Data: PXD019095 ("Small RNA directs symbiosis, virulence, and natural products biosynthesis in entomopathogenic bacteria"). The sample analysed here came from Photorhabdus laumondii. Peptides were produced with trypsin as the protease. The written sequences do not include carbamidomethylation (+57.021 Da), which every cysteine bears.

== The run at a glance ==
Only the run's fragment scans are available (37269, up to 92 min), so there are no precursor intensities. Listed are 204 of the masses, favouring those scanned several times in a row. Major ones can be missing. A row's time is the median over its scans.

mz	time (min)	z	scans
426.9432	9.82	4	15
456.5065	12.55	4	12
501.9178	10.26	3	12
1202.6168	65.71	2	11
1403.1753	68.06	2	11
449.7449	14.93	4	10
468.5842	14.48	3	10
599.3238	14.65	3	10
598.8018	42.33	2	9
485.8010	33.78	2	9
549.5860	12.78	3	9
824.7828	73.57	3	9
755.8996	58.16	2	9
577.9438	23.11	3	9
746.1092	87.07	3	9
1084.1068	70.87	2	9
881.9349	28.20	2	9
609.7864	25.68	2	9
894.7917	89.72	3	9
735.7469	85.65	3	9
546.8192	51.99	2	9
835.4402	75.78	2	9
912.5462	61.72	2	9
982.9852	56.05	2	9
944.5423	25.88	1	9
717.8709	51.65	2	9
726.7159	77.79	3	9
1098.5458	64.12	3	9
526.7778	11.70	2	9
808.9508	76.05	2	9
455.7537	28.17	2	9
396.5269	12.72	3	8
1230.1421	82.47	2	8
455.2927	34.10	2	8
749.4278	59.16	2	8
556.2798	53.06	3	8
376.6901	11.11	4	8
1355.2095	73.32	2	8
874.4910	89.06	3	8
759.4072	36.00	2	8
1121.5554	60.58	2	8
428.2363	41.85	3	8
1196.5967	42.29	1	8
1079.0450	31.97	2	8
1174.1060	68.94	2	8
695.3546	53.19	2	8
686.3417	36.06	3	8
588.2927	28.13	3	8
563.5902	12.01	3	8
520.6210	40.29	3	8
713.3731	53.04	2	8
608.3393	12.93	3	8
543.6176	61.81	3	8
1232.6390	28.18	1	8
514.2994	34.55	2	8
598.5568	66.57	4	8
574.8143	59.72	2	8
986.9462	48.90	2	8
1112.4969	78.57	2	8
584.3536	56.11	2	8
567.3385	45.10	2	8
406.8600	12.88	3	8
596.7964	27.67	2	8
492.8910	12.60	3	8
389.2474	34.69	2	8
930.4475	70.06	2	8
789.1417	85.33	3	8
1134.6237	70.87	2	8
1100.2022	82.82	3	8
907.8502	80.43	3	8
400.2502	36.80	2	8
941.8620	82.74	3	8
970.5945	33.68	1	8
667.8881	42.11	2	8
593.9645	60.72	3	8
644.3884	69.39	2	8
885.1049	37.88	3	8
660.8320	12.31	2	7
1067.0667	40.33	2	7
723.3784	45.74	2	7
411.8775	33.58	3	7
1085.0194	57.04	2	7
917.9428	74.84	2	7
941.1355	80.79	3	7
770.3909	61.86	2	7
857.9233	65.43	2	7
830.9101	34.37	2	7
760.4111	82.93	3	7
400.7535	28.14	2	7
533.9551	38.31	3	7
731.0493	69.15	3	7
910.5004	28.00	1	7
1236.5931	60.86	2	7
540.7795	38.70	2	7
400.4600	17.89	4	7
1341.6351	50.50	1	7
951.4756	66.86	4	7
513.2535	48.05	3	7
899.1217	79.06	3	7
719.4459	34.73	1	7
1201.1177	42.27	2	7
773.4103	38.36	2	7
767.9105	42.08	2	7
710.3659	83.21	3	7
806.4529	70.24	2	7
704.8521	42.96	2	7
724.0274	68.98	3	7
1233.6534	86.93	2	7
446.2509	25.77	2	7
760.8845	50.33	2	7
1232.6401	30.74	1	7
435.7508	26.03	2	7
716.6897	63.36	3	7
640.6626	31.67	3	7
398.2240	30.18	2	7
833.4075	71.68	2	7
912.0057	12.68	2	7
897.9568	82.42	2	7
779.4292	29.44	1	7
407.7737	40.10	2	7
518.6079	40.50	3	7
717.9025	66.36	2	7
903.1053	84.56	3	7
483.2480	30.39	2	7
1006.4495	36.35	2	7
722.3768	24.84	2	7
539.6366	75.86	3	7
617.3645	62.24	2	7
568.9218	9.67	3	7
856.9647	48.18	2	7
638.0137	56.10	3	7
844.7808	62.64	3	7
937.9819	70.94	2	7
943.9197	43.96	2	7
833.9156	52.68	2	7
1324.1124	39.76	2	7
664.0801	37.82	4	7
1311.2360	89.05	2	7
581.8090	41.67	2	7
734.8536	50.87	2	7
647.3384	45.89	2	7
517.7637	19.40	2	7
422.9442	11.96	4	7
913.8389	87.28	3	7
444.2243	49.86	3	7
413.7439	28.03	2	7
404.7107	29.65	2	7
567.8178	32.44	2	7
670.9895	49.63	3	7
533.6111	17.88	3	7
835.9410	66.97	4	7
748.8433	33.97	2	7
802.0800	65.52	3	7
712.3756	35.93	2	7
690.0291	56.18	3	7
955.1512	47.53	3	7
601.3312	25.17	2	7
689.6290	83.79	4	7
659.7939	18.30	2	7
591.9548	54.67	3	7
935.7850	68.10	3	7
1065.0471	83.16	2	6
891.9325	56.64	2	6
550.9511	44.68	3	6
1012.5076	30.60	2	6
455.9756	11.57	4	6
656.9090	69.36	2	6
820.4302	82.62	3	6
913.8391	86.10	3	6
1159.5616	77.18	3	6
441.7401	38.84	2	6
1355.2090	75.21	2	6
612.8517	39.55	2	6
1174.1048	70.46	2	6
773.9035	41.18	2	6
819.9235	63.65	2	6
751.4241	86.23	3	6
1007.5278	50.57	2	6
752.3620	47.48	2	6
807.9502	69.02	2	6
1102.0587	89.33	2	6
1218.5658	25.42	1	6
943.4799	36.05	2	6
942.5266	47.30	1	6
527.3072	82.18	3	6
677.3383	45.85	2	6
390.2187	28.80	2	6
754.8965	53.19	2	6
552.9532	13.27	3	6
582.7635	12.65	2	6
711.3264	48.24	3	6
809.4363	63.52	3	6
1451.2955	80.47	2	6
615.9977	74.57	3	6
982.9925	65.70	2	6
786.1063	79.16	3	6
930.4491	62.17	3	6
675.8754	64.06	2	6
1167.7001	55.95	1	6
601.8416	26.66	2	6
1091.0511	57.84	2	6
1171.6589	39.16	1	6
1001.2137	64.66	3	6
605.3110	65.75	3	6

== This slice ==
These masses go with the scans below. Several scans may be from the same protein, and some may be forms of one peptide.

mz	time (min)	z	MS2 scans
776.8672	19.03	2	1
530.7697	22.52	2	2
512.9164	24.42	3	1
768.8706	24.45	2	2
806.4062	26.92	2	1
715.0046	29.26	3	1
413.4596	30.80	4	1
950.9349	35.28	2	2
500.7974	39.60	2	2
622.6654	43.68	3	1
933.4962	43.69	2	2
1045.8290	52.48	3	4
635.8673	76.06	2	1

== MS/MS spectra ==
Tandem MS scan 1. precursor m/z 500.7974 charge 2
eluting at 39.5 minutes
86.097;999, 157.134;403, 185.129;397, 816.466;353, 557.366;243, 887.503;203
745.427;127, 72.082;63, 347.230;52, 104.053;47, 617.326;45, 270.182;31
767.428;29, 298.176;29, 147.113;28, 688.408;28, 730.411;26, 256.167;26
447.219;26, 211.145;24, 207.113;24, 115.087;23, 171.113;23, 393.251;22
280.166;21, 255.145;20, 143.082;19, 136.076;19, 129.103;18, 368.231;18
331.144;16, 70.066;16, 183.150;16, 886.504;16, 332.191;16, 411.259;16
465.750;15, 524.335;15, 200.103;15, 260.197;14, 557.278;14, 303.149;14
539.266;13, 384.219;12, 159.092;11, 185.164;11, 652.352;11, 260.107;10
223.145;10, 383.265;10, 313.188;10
Proposed peptide: IAAGMPLSIK
Assignment confidence: confident
Identified fragments:
147.113: y(1)
260.197: y(2)
347.230: y(3)
557.366: y(5)
688.408: y(6)
745.427: y(7)
816.466: y(8)
887.503: y(9)
185.129: b(2)
256.167: b(3)
313.188: b(4)
129.103: y(1)-H2O
270.182: y(5)-H2O++
157.134: a(2)
115.087: int. AA-CO
143.082: int. AA
183.150: int. PL-CO
200.103: int. AAG
211.145: int. PL
260.107: int. AGM
280.166: int. PLS-H2O
298.176: int. PLS
331.144: int. AAGM
411.259: int. PLSI
70.066: imm(P)
86.097: imm(L/I)
104.053: imm(M)

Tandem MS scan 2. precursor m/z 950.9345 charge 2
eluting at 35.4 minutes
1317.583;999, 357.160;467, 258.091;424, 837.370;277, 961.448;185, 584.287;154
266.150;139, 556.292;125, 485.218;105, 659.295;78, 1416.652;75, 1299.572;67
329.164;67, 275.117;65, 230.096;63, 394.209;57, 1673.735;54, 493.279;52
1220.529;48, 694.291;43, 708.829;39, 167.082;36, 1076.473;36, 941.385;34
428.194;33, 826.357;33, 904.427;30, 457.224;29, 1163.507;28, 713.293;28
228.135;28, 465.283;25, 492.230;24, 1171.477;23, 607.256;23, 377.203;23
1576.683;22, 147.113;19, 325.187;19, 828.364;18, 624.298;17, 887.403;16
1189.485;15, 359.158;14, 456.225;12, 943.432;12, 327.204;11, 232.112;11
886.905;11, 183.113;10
Proposed peptide: AGVPCVPGSDGPLSDDTEK
Assignment confidence: confident
Identified fragments:
147.113: y(1)
377.203: y(3)
492.230: y(4)
607.256: y(5)
694.291: y(6)
904.427: y(8)
961.448: y(9)
1076.473: y(10)
1163.507: y(11)
1220.529: y(12)
1317.583: y(13)
659.295: y(13)++
1416.652: y(14)
708.829: y(14)++
1576.683: y(15)
1673.735: y(16)
837.370: y(16)++
886.905: y(17)++
228.135: b(3)
325.187: b(4)
485.218: b(5)
584.287: b(6)
887.403: y(8)-NH3
943.432: y(9)-H2O
1299.572: y(13)-H2O
828.364: y(16)-H2O++
457.224: a(5)
556.292: a(6)
230.096: int. PC-CO
258.091: int. PC
357.160: int. VPC
456.225: int. VPCV

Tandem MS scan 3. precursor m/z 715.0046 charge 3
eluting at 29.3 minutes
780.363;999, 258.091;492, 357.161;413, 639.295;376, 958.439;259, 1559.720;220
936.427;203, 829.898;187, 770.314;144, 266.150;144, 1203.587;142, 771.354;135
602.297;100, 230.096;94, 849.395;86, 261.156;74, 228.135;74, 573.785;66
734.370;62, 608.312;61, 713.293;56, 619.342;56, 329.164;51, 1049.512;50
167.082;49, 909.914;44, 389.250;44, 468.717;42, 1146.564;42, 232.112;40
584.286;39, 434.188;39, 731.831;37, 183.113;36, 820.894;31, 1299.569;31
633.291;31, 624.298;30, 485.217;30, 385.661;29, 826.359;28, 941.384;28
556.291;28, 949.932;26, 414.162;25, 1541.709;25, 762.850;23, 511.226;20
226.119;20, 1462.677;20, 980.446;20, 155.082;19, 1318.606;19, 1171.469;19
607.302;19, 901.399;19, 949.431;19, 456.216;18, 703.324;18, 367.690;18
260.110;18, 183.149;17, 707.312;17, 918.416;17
Relative to scan 2, this peptide measures about 242.14 Da heavier. Recurring here: scan 2's b(3), b(5) and b(6). Shifted by that mass: scan 2's y(1) to 389.250 (y(3) here), y(3) to 619.342 (y(5) here), y(4) to 734.370 (y(6) here), y(5) to 849.395 (y(7) here), y(6) to 936.427 (y(8) here).
Proposed peptide: AGVPCVPGSDGPLSDDTEKNK
Assignment confidence: confident
Identified fragments:
261.156: y(2)
389.250: y(3)
619.342: y(5)
734.370: y(6)
367.690: y(6)++
849.395: y(7)
936.427: y(8)
468.717: y(8)++
1049.512: y(9)
1146.564: y(10)
573.785: y(10)++
1203.587: y(11)
602.297: y(11)++
1318.606: y(12)
703.324: y(13)++
1462.677: y(14)
731.831: y(14)++
1559.720: y(15)
780.363: y(15)++
829.898: y(16)++
909.914: y(17)++
958.439: y(18)++
639.295: y(18)+++
228.135: b(3)
485.217: b(5)
584.286: b(6)
918.416: y(8)-H2O
1541.709: y(15)-H2O
771.354: y(15)-H2O++
820.894: y(16)-H2O++
901.399: y(17)-NH3++
949.431: y(18)-H2O++
949.932: y(18)-NH3++
556.291: a(6)
155.082: int. PG
230.096: int. PC-CO
232.112: int. CV-CO
258.091: int. PC
260.110: int. CV
357.161: int. VPC
414.162: int. PGSDG
511.226: int. PCVPG

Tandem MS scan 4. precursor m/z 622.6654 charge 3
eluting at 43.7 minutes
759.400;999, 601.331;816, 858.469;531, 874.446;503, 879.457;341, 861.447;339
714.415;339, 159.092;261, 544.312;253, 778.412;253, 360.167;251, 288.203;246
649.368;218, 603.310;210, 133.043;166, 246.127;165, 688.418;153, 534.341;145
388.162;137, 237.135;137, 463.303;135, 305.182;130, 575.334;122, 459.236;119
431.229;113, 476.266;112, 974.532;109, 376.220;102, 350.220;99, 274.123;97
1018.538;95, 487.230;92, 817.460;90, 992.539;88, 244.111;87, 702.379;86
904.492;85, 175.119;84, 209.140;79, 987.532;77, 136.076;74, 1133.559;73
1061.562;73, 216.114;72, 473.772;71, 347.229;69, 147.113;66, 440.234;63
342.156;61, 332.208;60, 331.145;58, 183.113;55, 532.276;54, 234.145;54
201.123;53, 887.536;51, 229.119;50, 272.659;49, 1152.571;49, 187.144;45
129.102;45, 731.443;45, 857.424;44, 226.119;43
Proposed peptide: HVLLADETICIGPAASAK
Assignment confidence: confident
Identified fragments:
147.113: y(1)
305.182: y(3)
376.220: y(4)
544.312: y(6)
272.659: y(6)++
601.331: y(7)
714.415: y(8)
874.446: y(9)
987.532: y(10)
237.135: b(2)
350.220: b(3)
463.303: b(4)
534.341: b(5)
649.368: b(6)
778.412: b(7)
879.457: b(8)
440.234: b(8)++
992.539: b(9)
1152.571: b(10)
129.102: y(1)-H2O
201.123: y(2)-NH3
857.424: y(9)-NH3
332.208: b(3)-H2O
861.447: b(8)-H2O
431.229: b(8)-H2O++
974.532: b(9)-H2O
209.140: a(2)
226.119: int. GPA
246.127: int. IC-CO
274.123: int. IC
331.145: int. CIG
133.043: imm(C(cam))
Likely also present: GSGWVGVAEDIR/2 at m/z 623.32, with y(1) 175.119, y(2) 288.203, b(4) 388.162, b(5) 487.230, y(4) 532.276, y(5) 603.310, y(6) 702.379, y(7) 759.400, y(8) 858.469

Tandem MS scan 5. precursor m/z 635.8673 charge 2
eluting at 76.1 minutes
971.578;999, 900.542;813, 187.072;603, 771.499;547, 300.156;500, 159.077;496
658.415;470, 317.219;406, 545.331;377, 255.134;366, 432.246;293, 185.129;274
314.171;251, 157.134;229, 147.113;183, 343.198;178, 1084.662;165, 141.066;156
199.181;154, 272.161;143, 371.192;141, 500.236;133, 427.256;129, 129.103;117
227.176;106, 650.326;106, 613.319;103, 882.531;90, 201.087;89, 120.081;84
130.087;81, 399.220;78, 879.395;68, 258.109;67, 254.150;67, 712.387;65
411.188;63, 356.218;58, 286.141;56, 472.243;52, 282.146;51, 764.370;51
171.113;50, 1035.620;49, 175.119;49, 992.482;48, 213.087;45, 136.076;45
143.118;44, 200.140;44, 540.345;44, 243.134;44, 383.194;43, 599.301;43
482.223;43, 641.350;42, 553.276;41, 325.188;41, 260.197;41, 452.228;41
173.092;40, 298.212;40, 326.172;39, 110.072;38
Proposed peptide: N(+0.98)ALAELIIDGIK
Assignment confidence: confident
Identified fragments:
147.113: y(1)
260.197: y(2)
317.219: y(3)
432.246: y(4)
545.331: y(5)
658.415: y(6)
771.499: y(7)
900.542: y(8)
971.578: y(9)
1084.662: y(10)
187.072: b(2)
300.156: b(3)
371.192: b(4)
500.236: b(5)
613.319: b(6)
129.103: y(1)-H2O
130.087: y(1)-NH3
882.531: y(8)-H2O
282.146: b(3)-H2O
482.223: b(5)-H2O
159.077: a(2)
272.161: a(3)
343.198: a(4)
472.243: a(5)
143.118: int. GI-CO
157.134: int. AL-CO
171.113: int. GI
173.092: int. AE-CO
185.129: int. AL
199.181: int. LI-CO
201.087: int. AE
227.176: int. LI
243.134: int. EL
286.141: int. IDG
314.171: int. LAE
356.218: int. ELI
399.220: int. IIDG
427.256: int. LAEL

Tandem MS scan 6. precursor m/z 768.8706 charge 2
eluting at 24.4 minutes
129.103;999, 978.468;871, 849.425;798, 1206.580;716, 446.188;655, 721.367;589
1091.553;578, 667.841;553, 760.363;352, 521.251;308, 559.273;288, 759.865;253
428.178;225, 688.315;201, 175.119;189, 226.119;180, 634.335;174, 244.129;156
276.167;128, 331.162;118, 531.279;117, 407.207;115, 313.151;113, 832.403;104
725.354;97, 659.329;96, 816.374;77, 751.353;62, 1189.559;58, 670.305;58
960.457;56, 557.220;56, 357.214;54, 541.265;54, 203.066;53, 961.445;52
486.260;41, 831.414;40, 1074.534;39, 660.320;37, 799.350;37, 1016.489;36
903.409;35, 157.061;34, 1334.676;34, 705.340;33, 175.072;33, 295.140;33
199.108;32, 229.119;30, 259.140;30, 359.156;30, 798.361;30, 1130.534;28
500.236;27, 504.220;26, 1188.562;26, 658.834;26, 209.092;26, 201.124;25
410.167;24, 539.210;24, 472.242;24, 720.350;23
Proposed peptide: SDKDLEQSINMTR
Assignment confidence: confident
Identified fragments:
175.119: y(1)
276.167: y(2)
407.207: y(3)
521.251: y(4)
634.335: y(5)
721.367: y(6)
849.425: y(7)
978.468: y(8)
1091.553: y(9)
1206.580: y(10)
1334.676: y(11)
667.841: y(11)++
725.354: y(12)++
203.066: b(2)
331.162: b(3)
446.188: b(4)
559.273: b(5)
688.315: b(6)
816.374: b(7)
903.409: b(8)
1016.489: b(9)
1130.534: b(10)
259.140: y(2)-NH3
504.220: y(4)-NH3
831.414: y(7)-H2O
832.403: y(7)-NH3
960.457: y(8)-H2O
961.445: y(8)-NH3
1074.534: y(9)-NH3
1188.562: y(10)-H2O
1189.559: y(10)-NH3
658.834: y(11)-H2O++
659.329: y(11)-NH3++
313.151: b(3)-H2O
428.178: b(4)-H2O
541.265: b(5)-H2O
670.305: b(6)-H2O
798.361: b(7)-H2O
799.350: b(7)-NH3
500.236: b(9)-NH3++
175.072: a(2)
531.279: a(5)
660.320: a(6)
759.865: p-H2O++
760.363: p-NH3++
201.124: int. SI
229.119: int. DL
244.129: int. DK
357.214: int. KDL
359.156: int. DKD
472.242: int. DKDL
486.260: int. KDLE

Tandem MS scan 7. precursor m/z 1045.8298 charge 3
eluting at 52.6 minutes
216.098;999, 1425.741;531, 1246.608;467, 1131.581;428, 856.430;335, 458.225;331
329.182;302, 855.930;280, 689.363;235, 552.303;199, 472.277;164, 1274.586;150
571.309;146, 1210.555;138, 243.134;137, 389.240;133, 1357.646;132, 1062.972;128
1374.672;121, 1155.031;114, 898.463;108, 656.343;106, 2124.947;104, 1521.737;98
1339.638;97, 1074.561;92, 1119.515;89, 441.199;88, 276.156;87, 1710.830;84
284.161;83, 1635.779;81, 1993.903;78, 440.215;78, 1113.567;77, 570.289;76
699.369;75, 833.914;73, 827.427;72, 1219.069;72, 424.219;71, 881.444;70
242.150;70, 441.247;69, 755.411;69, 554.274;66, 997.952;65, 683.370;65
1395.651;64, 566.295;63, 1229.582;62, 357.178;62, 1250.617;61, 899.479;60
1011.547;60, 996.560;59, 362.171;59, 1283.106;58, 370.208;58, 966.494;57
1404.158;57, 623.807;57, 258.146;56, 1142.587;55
Proposed peptide: TNIELQQAIMNDENFQN(+0.98)GGTNIHYLEK
Assignment confidence: confident
Identified fragments:
276.156: y(2)
389.240: y(3)
552.303: y(4)
689.363: y(5)
1074.561: y(9)
1131.581: y(10)
566.295: y(10)++
1246.608: y(11)
623.807: y(11)++
1374.672: y(12)
1521.737: y(13)
1635.779: y(14)
1993.903: y(17)
2124.947: y(18)
1062.972: y(18)++
1119.515: y(19)++
1155.031: y(20)++
1219.069: y(21)++
1339.638: y(23)++
1404.158: y(24)++
216.098: b(2)
329.182: b(3)
458.225: b(4)
571.309: b(5)
699.369: b(6)
827.427: b(7)
898.463: b(8)
1011.547: b(9)
1142.587: b(10)
258.146: y(2)-H2O
1113.567: y(10)-H2O
1229.582: y(11)-NH3
1357.646: y(12)-NH3
1210.555: y(21)-NH3++
1274.586: y(22)-NH3++
1395.651: y(24)-NH3++
440.215: b(4)-H2O
441.199: b(4)-NH3
881.444: b(8)-NH3
242.150: int. LQ
243.134: int. IE
357.178: int. NIE
370.208: int. LQQ
441.247: int. LQQA
899.479: b(8) M+1

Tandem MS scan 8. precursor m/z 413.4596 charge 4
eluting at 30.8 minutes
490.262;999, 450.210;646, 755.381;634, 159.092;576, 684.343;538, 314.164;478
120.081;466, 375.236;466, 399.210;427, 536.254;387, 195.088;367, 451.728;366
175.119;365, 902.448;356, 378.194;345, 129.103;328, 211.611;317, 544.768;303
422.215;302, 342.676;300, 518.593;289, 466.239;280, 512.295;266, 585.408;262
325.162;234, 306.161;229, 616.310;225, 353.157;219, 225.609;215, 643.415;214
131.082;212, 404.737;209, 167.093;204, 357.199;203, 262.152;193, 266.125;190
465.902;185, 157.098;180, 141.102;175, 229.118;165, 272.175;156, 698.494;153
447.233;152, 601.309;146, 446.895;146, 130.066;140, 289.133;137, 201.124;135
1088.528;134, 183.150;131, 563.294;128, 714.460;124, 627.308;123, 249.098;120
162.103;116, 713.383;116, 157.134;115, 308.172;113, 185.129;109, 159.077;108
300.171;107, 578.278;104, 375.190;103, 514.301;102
Proposed peptide: PSAGHIWFAGHDISR
Assignment confidence: fairly confident
Identified fragments:
175.119: y(1)
262.152: y(2)
375.236: y(3)
490.262: y(4)
314.164: y(5)++
684.343: y(6)
342.676: y(6)++
755.381: y(7)
378.194: y(7)++
902.448: y(8)
451.728: y(8)++
1088.528: y(9)
544.768: y(9)++
601.309: y(10)++
446.895: y(11)+++
465.902: y(12)+++
518.593: y(14)+++
450.210: b(5)
225.609: b(5)++
563.294: b(6)
375.190: b(7)++
536.254: y(9)-NH3++
157.098: a(2)
422.215: a(5)
131.082: int. SA-CO
159.077: int. SA
167.093: int. GH-CO
195.088: int. GH
201.124: int. IS
229.118: int. DI
266.125: int. AGH
272.175: int. IW-CO
300.171: int. IW
308.172: int. GHI
353.157: int. SAGH
447.233: int. IWF
120.081: imm(F)
159.092: imm(W)
466.239: y(12)+++ M+1

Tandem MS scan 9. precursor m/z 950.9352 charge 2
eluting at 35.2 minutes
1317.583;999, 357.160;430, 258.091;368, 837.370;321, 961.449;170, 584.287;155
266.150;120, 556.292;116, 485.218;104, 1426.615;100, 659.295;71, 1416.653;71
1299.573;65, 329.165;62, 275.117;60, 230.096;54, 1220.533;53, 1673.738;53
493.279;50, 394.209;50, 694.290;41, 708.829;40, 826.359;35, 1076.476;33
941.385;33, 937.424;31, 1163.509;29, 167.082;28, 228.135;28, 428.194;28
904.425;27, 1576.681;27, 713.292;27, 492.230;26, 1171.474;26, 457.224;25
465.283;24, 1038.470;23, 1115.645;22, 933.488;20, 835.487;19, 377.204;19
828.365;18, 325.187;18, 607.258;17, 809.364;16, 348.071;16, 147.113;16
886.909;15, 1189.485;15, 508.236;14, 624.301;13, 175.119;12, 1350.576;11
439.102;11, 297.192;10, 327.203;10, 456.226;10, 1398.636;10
Same precursor as scan 2 and at about the same time. Shared peaks include that scan's y(13), y(13)++, y(14), y(14)++, y(15), y(16), y(16)++ and y(17)++.
Proposed peptide: AGVPCVPGSDGPLSDDTEK
Assignment confidence: confident
Identified fragments:
147.113: y(1)
377.204: y(3)
492.230: y(4)
607.258: y(5)
694.290: y(6)
904.425: y(8)
961.449: y(9)
1076.476: y(10)
1163.509: y(11)
1220.533: y(12)
1317.583: y(13)
659.295: y(13)++
1416.653: y(14)
708.829: y(14)++
1576.681: y(15)
1673.738: y(16)
837.370: y(16)++
886.909: y(17)++
228.135: b(3)
325.187: b(4)
485.218: b(5)
584.287: b(6)
1299.573: y(13)-H2O
1398.636: y(14)-H2O
828.365: y(16)-H2O++
297.192: a(4)
457.224: a(5)
556.292: a(6)
230.096: int. PC-CO
258.091: int. PC
357.160: int. VPC
456.226: int. VPCV

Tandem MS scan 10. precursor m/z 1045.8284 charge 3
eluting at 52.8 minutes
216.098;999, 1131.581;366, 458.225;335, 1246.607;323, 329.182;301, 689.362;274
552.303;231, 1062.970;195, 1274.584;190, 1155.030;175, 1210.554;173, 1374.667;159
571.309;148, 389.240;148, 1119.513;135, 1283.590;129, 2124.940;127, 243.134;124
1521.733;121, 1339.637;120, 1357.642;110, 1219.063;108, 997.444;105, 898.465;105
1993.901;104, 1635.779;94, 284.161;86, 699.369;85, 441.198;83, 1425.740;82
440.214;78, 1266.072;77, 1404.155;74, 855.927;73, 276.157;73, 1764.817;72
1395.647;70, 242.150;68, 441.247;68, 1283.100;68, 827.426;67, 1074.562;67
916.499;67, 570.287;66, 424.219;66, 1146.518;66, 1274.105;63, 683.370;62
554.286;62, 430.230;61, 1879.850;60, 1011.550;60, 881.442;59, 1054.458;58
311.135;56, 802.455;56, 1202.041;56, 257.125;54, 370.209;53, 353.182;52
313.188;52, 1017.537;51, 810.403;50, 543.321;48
Same precursor as scan 7 and at about the same time. Shared peaks include scan 7's y(17), y(18), y(18)++, y(19)++, y(20)++, y(21)++, y(23)++ and y(24)++.
Proposed peptide: TNIELQQAIMNDENFQN(+0.98)GGTNIHYLEK
Assignment confidence: confident
Identified fragments:
276.157: y(2)
389.240: y(3)
552.303: y(4)
689.362: y(5)
802.455: y(6)
916.499: y(7)
1017.537: y(8)
1074.562: y(9)
1131.581: y(10)
1246.607: y(11)
1374.667: y(12)
1521.733: y(13)
1635.779: y(14)
1764.817: y(15)
1879.850: y(16)
1993.901: y(17)
997.444: y(17)++
2124.940: y(18)
1062.970: y(18)++
1119.513: y(19)++
1155.030: y(20)++
1219.063: y(21)++
1283.100: y(22)++
1339.637: y(23)++
1404.155: y(24)++
216.098: b(2)
329.182: b(3)
458.225: b(4)
571.309: b(5)
699.369: b(6)
827.426: b(7)
898.465: b(8)
1011.550: b(9)
1357.642: y(12)-NH3
1054.458: y(18)-NH3++
1146.518: y(20)-NH3++
1210.554: y(21)-NH3++
1274.584: y(22)-NH3++
1395.647: y(24)-NH3++
440.214: b(4)-H2O
441.198: b(4)-NH3
554.286: b(5)-NH3
810.403: b(7)-NH3
881.442: b(8)-NH3
1283.590: b(23)-H2O++
430.230: a(4)
543.321: a(5)
242.150: int. LQ
243.134: int. IE
257.125: int. QQ
313.188: int. QAI
370.209: int. LQQ
441.247: int. LQQA

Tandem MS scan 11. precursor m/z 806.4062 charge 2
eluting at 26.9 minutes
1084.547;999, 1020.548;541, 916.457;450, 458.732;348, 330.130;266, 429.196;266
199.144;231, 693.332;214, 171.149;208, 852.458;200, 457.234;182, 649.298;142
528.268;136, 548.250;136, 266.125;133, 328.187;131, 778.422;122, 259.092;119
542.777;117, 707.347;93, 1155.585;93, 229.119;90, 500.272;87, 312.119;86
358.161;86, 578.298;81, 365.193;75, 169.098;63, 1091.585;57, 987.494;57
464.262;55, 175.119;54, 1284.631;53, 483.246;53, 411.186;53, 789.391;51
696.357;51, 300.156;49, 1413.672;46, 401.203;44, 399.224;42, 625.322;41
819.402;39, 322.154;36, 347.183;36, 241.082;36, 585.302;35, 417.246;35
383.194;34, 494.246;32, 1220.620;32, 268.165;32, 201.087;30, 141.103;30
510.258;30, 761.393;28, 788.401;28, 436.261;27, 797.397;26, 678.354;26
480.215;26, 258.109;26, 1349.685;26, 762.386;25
Proposed peptide: VVEEAPAPGITPEM(+15.99)R
Assignment confidence: confident
Identified fragments:
175.119: y(1)
322.154: y(2)
548.250: y(4)
649.298: y(5)
762.386: y(6)
819.402: y(7)
916.457: y(8)
458.732: y(8)++
987.494: y(9)
494.246: y(9)++
1084.547: y(10)
542.777: y(10)++
1155.585: y(11)
578.298: y(11)++
1284.631: y(12)
1413.672: y(13)
199.144: b(2)
328.187: b(3)
457.234: b(4)
528.268: b(5)
625.322: b(6)
696.357: b(7)
585.302: y(5)-CH4SO
401.203: y(7)-H2O++
852.458: y(8)-CH4SO
1020.548: y(10)-CH4SO
1091.585: y(11)-CH4SO
1220.620: y(12)-CH4SO
1349.685: y(13)-CH4SO
510.258: b(5)-H2O
171.149: a(2)
500.272: a(5)
797.397: p-H2O++
141.103: int. AP-CO
169.098: int. AP
201.087: int. EA
229.119: int. VE
241.082: int. EE-H2O
259.092: int. EE
268.165: int. PGI
312.119: int. EEA-H2O
330.130: int. EEA
358.161: int. VEE
429.196: int. VEEA
436.261: int. PAPGI

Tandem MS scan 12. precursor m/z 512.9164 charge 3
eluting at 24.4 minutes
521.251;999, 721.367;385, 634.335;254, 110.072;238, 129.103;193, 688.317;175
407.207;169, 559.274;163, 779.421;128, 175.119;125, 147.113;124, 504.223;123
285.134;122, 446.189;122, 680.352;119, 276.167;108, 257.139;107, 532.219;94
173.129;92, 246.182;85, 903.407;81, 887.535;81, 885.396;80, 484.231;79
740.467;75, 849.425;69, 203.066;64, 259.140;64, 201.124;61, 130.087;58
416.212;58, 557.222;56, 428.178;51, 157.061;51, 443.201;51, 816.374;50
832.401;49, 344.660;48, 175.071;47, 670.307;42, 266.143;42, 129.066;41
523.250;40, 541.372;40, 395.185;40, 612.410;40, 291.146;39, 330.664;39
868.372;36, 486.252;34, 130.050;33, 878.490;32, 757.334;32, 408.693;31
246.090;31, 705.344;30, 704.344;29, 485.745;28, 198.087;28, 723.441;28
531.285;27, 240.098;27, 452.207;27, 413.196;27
The same neutral mass as scan 6, at another charge and at about the same time. Recurring here: that scan's b(8), y(1), y(2), y(3), y(4), y(5), y(6) and y(7).
Proposed peptide: SDKDLEQSINMTR
Assignment confidence: confident
Identified fragments:
175.119: y(1)
276.167: y(2)
407.207: y(3)
521.251: y(4)
634.335: y(5)
721.367: y(6)
849.425: y(7)
203.066: b(2)
446.189: b(4)
559.274: b(5)
688.317: b(6)
344.660: b(6)++
816.374: b(7)
408.693: b(7)++
903.407: b(8)
452.207: b(8)++
259.140: y(2)-NH3
504.223: y(4)-NH3
704.344: y(6)-NH3
832.401: y(7)-NH3
416.212: y(7)-H2O++
428.178: b(4)-H2O
670.307: b(6)-H2O
885.396: b(8)-H2O
443.201: b(8)-H2O++
175.071: a(2)
531.285: a(5)
173.129: int. SI-CO
201.124: int. SI
246.090: int. NM
486.252: int. KDLE
Likely also present: HFQAPVVVK/2 at m/z 512.80, with y(1) 147.113, y(2) 246.182, b(2) 285.134, b(3) 413.196, b(4) 484.231, y(5) 541.372, y(6) 612.410, b(6) 680.352, y(7) 740.467, b(7) 779.421, b(8) 878.490, y(8) 887.535

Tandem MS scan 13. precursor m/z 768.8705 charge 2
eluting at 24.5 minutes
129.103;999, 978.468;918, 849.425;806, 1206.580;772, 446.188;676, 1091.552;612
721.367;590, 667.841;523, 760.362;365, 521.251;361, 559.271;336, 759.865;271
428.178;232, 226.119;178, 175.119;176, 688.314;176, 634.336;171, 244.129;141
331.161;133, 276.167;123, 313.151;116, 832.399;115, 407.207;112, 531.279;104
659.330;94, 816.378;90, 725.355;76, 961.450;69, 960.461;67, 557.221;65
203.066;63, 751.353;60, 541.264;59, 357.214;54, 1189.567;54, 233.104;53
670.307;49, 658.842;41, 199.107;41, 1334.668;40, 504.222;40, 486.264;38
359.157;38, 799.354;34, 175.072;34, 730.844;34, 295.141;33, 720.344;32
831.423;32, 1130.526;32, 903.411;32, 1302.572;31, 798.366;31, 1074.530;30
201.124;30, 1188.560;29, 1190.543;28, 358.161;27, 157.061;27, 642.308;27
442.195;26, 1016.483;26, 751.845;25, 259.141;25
Same precursor as scan 6 and at about the same time. The peaks in common include scan 6's y(6), y(7), y(8), y(9), y(10), y(11), y(11)++ and y(12)++.
Proposed peptide: SDKDLEQSINMTR
Assignment confidence: confident
Identified fragments:
175.119: y(1)
276.167: y(2)
407.207: y(3)
521.251: y(4)
634.336: y(5)
721.367: y(6)
849.425: y(7)
978.468: y(8)
1091.552: y(9)
1206.580: y(10)
1334.668: y(11)
667.841: y(11)++
725.355: y(12)++
203.066: b(2)
331.161: b(3)
446.188: b(4)
559.271: b(5)
688.314: b(6)
816.378: b(7)
903.411: b(8)
1016.483: b(9)
1130.526: b(10)
259.141: y(2)-NH3
504.222: y(4)-NH3
832.399: y(7)-NH3
960.461: y(8)-H2O
961.450: y(8)-NH3
1074.530: y(9)-NH3
1188.560: y(10)-H2O
658.842: y(11)-H2O++
659.330: y(11)-NH3++
313.151: b(3)-H2O
428.178: b(4)-H2O
541.264: b(5)-H2O
670.307: b(6)-H2O
798.366: b(7)-H2O
799.354: b(7)-NH3
175.072: a(2)
531.279: a(5)
759.865: p-H2O++
760.362: p-NH3++
201.124: int. SI
244.129: int. DK
357.214: int. KDL
358.161: int. DLE
359.157: int. DKD

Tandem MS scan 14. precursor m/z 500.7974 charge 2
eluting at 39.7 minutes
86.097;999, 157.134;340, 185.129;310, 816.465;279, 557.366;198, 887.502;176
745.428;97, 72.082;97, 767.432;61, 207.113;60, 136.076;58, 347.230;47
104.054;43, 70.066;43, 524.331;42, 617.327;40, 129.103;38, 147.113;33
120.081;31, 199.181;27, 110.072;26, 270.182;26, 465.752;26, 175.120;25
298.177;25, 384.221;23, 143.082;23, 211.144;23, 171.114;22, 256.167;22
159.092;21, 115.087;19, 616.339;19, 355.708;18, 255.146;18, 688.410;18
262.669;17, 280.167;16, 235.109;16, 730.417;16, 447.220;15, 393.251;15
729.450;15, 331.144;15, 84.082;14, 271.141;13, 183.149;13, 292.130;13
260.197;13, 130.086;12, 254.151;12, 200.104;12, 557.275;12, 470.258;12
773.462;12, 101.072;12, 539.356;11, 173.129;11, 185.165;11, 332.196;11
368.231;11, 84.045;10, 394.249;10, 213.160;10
Same precursor as scan 1 and at about the same time. The peaks in common include that scan's y(1), y(2), y(3), y(5), y(6), y(7), y(8) and y(9).
Proposed peptide: IAAGMPLSIK
Assignment confidence: confident
Identified fragments:
147.113: y(1)
260.197: y(2)
347.230: y(3)
557.366: y(5)
688.410: y(6)
745.428: y(7)
816.465: y(8)
887.502: y(9)
185.129: b(2)
256.167: b(3)
129.103: y(1)-H2O
130.086: y(1)-NH3
539.356: y(5)-H2O
270.182: y(5)-H2O++
157.134: a(2)
115.087: int. AA-CO
143.082: int. AA
183.149: int. PL-CO
200.104: int. AAG
211.144: int. PL
280.167: int. PLS-H2O
298.177: int. PLS
331.144: int. AAGM
70.066: imm(P)
84.082: imm(K-NH3)
86.097: imm(L/I)
104.054: imm(M)

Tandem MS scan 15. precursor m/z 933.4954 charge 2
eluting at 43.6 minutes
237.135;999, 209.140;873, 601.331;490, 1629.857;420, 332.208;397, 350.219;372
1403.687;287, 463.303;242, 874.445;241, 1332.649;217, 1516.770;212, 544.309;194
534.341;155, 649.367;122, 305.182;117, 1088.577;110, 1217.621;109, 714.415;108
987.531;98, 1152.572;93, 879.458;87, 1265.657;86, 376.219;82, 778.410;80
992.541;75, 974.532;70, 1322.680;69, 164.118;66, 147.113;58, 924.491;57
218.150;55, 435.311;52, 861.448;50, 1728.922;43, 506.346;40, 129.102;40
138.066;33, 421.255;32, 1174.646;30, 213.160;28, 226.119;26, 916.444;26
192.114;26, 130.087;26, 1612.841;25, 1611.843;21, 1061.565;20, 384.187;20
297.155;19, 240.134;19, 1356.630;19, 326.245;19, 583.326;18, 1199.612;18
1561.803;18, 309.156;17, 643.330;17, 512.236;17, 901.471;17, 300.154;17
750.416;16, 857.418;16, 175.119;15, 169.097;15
The same neutral mass as scan 4, at another charge and at about the same time. Shared peaks include scan 4's y(1), y(3), y(4), y(6), y(7), y(8), y(9) and y(10).
Proposed peptide: HVLLADETICIGPAASAK
Assignment confidence: confident
Identified fragments:
147.113: y(1)
218.150: y(2)
305.182: y(3)
376.219: y(4)
544.309: y(6)
601.331: y(7)
714.415: y(8)
874.445: y(9)
987.531: y(10)
1088.577: y(11)
1217.621: y(12)
1332.649: y(13)
1403.687: y(14)
1516.770: y(15)
1629.857: y(16)
1728.922: y(17)
237.135: b(2)
350.219: b(3)
463.303: b(4)
534.341: b(5)
649.367: b(6)
778.410: b(7)
879.458: b(8)
992.541: b(9)
1152.572: b(10)
1265.657: b(11)
1322.680: b(12)
1561.803: b(15)
129.102: y(1)-H2O
130.087: y(1)-NH3
583.326: y(7)-H2O
857.418: y(9)-NH3
1199.612: y(12)-H2O
1611.843: y(16)-H2O
332.208: b(3)-H2O
861.448: b(8)-H2O
974.532: b(9)-H2O
209.140: a(2)
435.311: a(4)
506.346: a(5)
750.416: a(7)
924.491: p-H2O++
169.097: int. PA
213.160: int. VL
226.119: int. GPA
240.134: int. PAA
297.155: int. GPAA
300.154: int. LAD
326.245: int. VLL
1612.841: y(16)-H2O M+1

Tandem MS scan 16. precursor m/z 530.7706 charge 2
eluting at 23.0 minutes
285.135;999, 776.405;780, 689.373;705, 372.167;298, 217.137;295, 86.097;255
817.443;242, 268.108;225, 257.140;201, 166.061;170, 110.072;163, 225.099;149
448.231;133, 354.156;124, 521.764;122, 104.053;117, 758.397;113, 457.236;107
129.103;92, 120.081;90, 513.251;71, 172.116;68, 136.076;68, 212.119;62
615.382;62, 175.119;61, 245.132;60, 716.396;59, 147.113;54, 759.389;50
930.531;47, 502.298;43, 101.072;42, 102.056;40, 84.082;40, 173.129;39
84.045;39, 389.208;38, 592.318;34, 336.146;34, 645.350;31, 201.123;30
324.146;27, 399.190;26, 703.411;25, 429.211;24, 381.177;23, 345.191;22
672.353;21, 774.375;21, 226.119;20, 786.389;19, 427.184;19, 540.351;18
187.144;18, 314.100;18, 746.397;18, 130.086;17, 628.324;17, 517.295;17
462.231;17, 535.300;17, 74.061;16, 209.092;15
Proposed peptide: FHSPGGFGVR
Assignment confidence: confident
Identified fragments:
175.119: y(1)
535.300: y(5)
592.318: y(6)
689.373: y(7)
345.191: y(7)++
776.405: y(8)
457.236: y(9)++
285.135: b(2)
372.167: b(3)
672.353: y(7)-NH3
758.397: y(8)-H2O
448.231: y(9)-H2O++
354.156: b(3)-H2O
257.140: a(2)
521.764: p-H2O++
225.099: int. HS
110.072: imm(H)
120.081: imm(F)
759.389: y(8)-H2O M+1
Likely also present: MLTAQQIEK/2 at m/z 531.29, with y(1) 147.113, b(2) 245.132, y(4) 517.295, y(5) 645.350, y(6) 716.396, y(7) 817.443, y(8) 930.531

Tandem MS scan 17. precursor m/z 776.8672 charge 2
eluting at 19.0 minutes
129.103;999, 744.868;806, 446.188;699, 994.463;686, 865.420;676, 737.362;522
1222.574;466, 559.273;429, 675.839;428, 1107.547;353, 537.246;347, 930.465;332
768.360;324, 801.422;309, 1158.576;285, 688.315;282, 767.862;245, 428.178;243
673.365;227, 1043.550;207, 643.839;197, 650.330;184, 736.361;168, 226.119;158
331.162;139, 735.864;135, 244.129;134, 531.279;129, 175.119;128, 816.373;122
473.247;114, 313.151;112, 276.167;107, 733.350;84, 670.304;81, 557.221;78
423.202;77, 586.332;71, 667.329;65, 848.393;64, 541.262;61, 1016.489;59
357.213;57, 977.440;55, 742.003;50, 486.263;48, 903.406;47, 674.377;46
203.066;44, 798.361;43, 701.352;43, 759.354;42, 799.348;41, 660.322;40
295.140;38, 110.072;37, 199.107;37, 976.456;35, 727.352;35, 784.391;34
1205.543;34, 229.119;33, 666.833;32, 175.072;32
Against scan 12, this peptide measures about 15.99 Da heavier. The peaks in common include that scan's b(2), b(4), b(5), b(6), b(7), b(8), y(1) and y(2). Shifted by that mass: that scan's y(3) to 423.202, y(4) to 537.246, y(5) to 650.330, y(6) to 737.362, y(7) to 865.420.
Proposed peptide: SDKDLEQSINM(+15.99)TR
Assignment confidence: confident
Identified fragments:
175.119: y(1)
276.167: y(2)
423.202: y(3)
537.246: y(4)
650.330: y(5)
737.362: y(6)
865.420: y(7)
994.463: y(8)
1107.547: y(9)
1222.574: y(10)
675.839: y(11)++
733.350: y(12)++
203.066: b(2)
331.162: b(3)
446.188: b(4)
559.273: b(5)
688.315: b(6)
816.373: b(7)
903.406: b(8)
1016.489: b(9)
473.247: y(4)-CH4SO
586.332: y(5)-CH4SO
673.365: y(6)-CH4SO
801.422: y(7)-CH4SO
848.393: y(7)-NH3
930.465: y(8)-CH4SO
976.456: y(8)-H2O
977.440: y(8)-NH3
1043.550: y(9)-CH4SO
1158.576: y(10)-CH4SO
1205.543: y(10)-NH3
643.839: y(11)-CH4SO++
666.833: y(11)-H2O++
667.329: y(11)-NH3++
701.352: y(12)-CH4SO++
313.151: b(3)-H2O
428.178: b(4)-H2O
541.262: b(5)-H2O
670.304: b(6)-H2O
798.361: b(7)-H2O
799.348: b(7)-NH3
175.072: a(2)
531.279: a(5)
660.322: a(6)
744.868: p-CH4SO++
767.862: p-H2O++
768.360: p-NH3++
229.119: int. DL
244.129: int. DK
357.213: int. KDL
486.263: int. KDLE
674.377: y(6)-CH4SO M+1

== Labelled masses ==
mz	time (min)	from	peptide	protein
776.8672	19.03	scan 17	SDKDLEQSINM(+15.99)TR	accC
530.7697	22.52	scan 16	FHSPGGFGVR	accC
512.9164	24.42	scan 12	SDKDLEQSINMTR	accC
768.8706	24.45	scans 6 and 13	SDKDLEQSINMTR	accC
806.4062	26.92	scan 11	VVEEAPAPGITPEM(+15.99)R	accC
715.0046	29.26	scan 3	AGVPCVPGSDGPLSDDTEKNK	accC
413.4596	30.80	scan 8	PSAGHIWFAGHDISR	-
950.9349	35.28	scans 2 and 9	AGVPCVPGSDGPLSDDTEK	accC
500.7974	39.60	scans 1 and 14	IAAGMPLSIK	accC
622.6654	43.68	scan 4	HVLLADETICIGPAASAK	accC
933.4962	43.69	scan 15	HVLLADETICIGPAASAK	accC
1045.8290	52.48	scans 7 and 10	TNIELQQAIMNDENFQN(+0.98)GGTNIHYLEK	accC
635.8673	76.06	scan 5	N(+0.98)ALAELIIDGIK	accC

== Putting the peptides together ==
- Scans 1, 2, 3, 4, 5, 6, 7, 9, 10, 11, 12, 13, 14, 15, 16 and 17: 9 peptides of Biotin carboxylase (accC, A0A6L9JUL8). These scans cover residues 41-58, 126-146, 174-186, 239-253, 315-324, 357-366 and 404-442 of its 449 residues.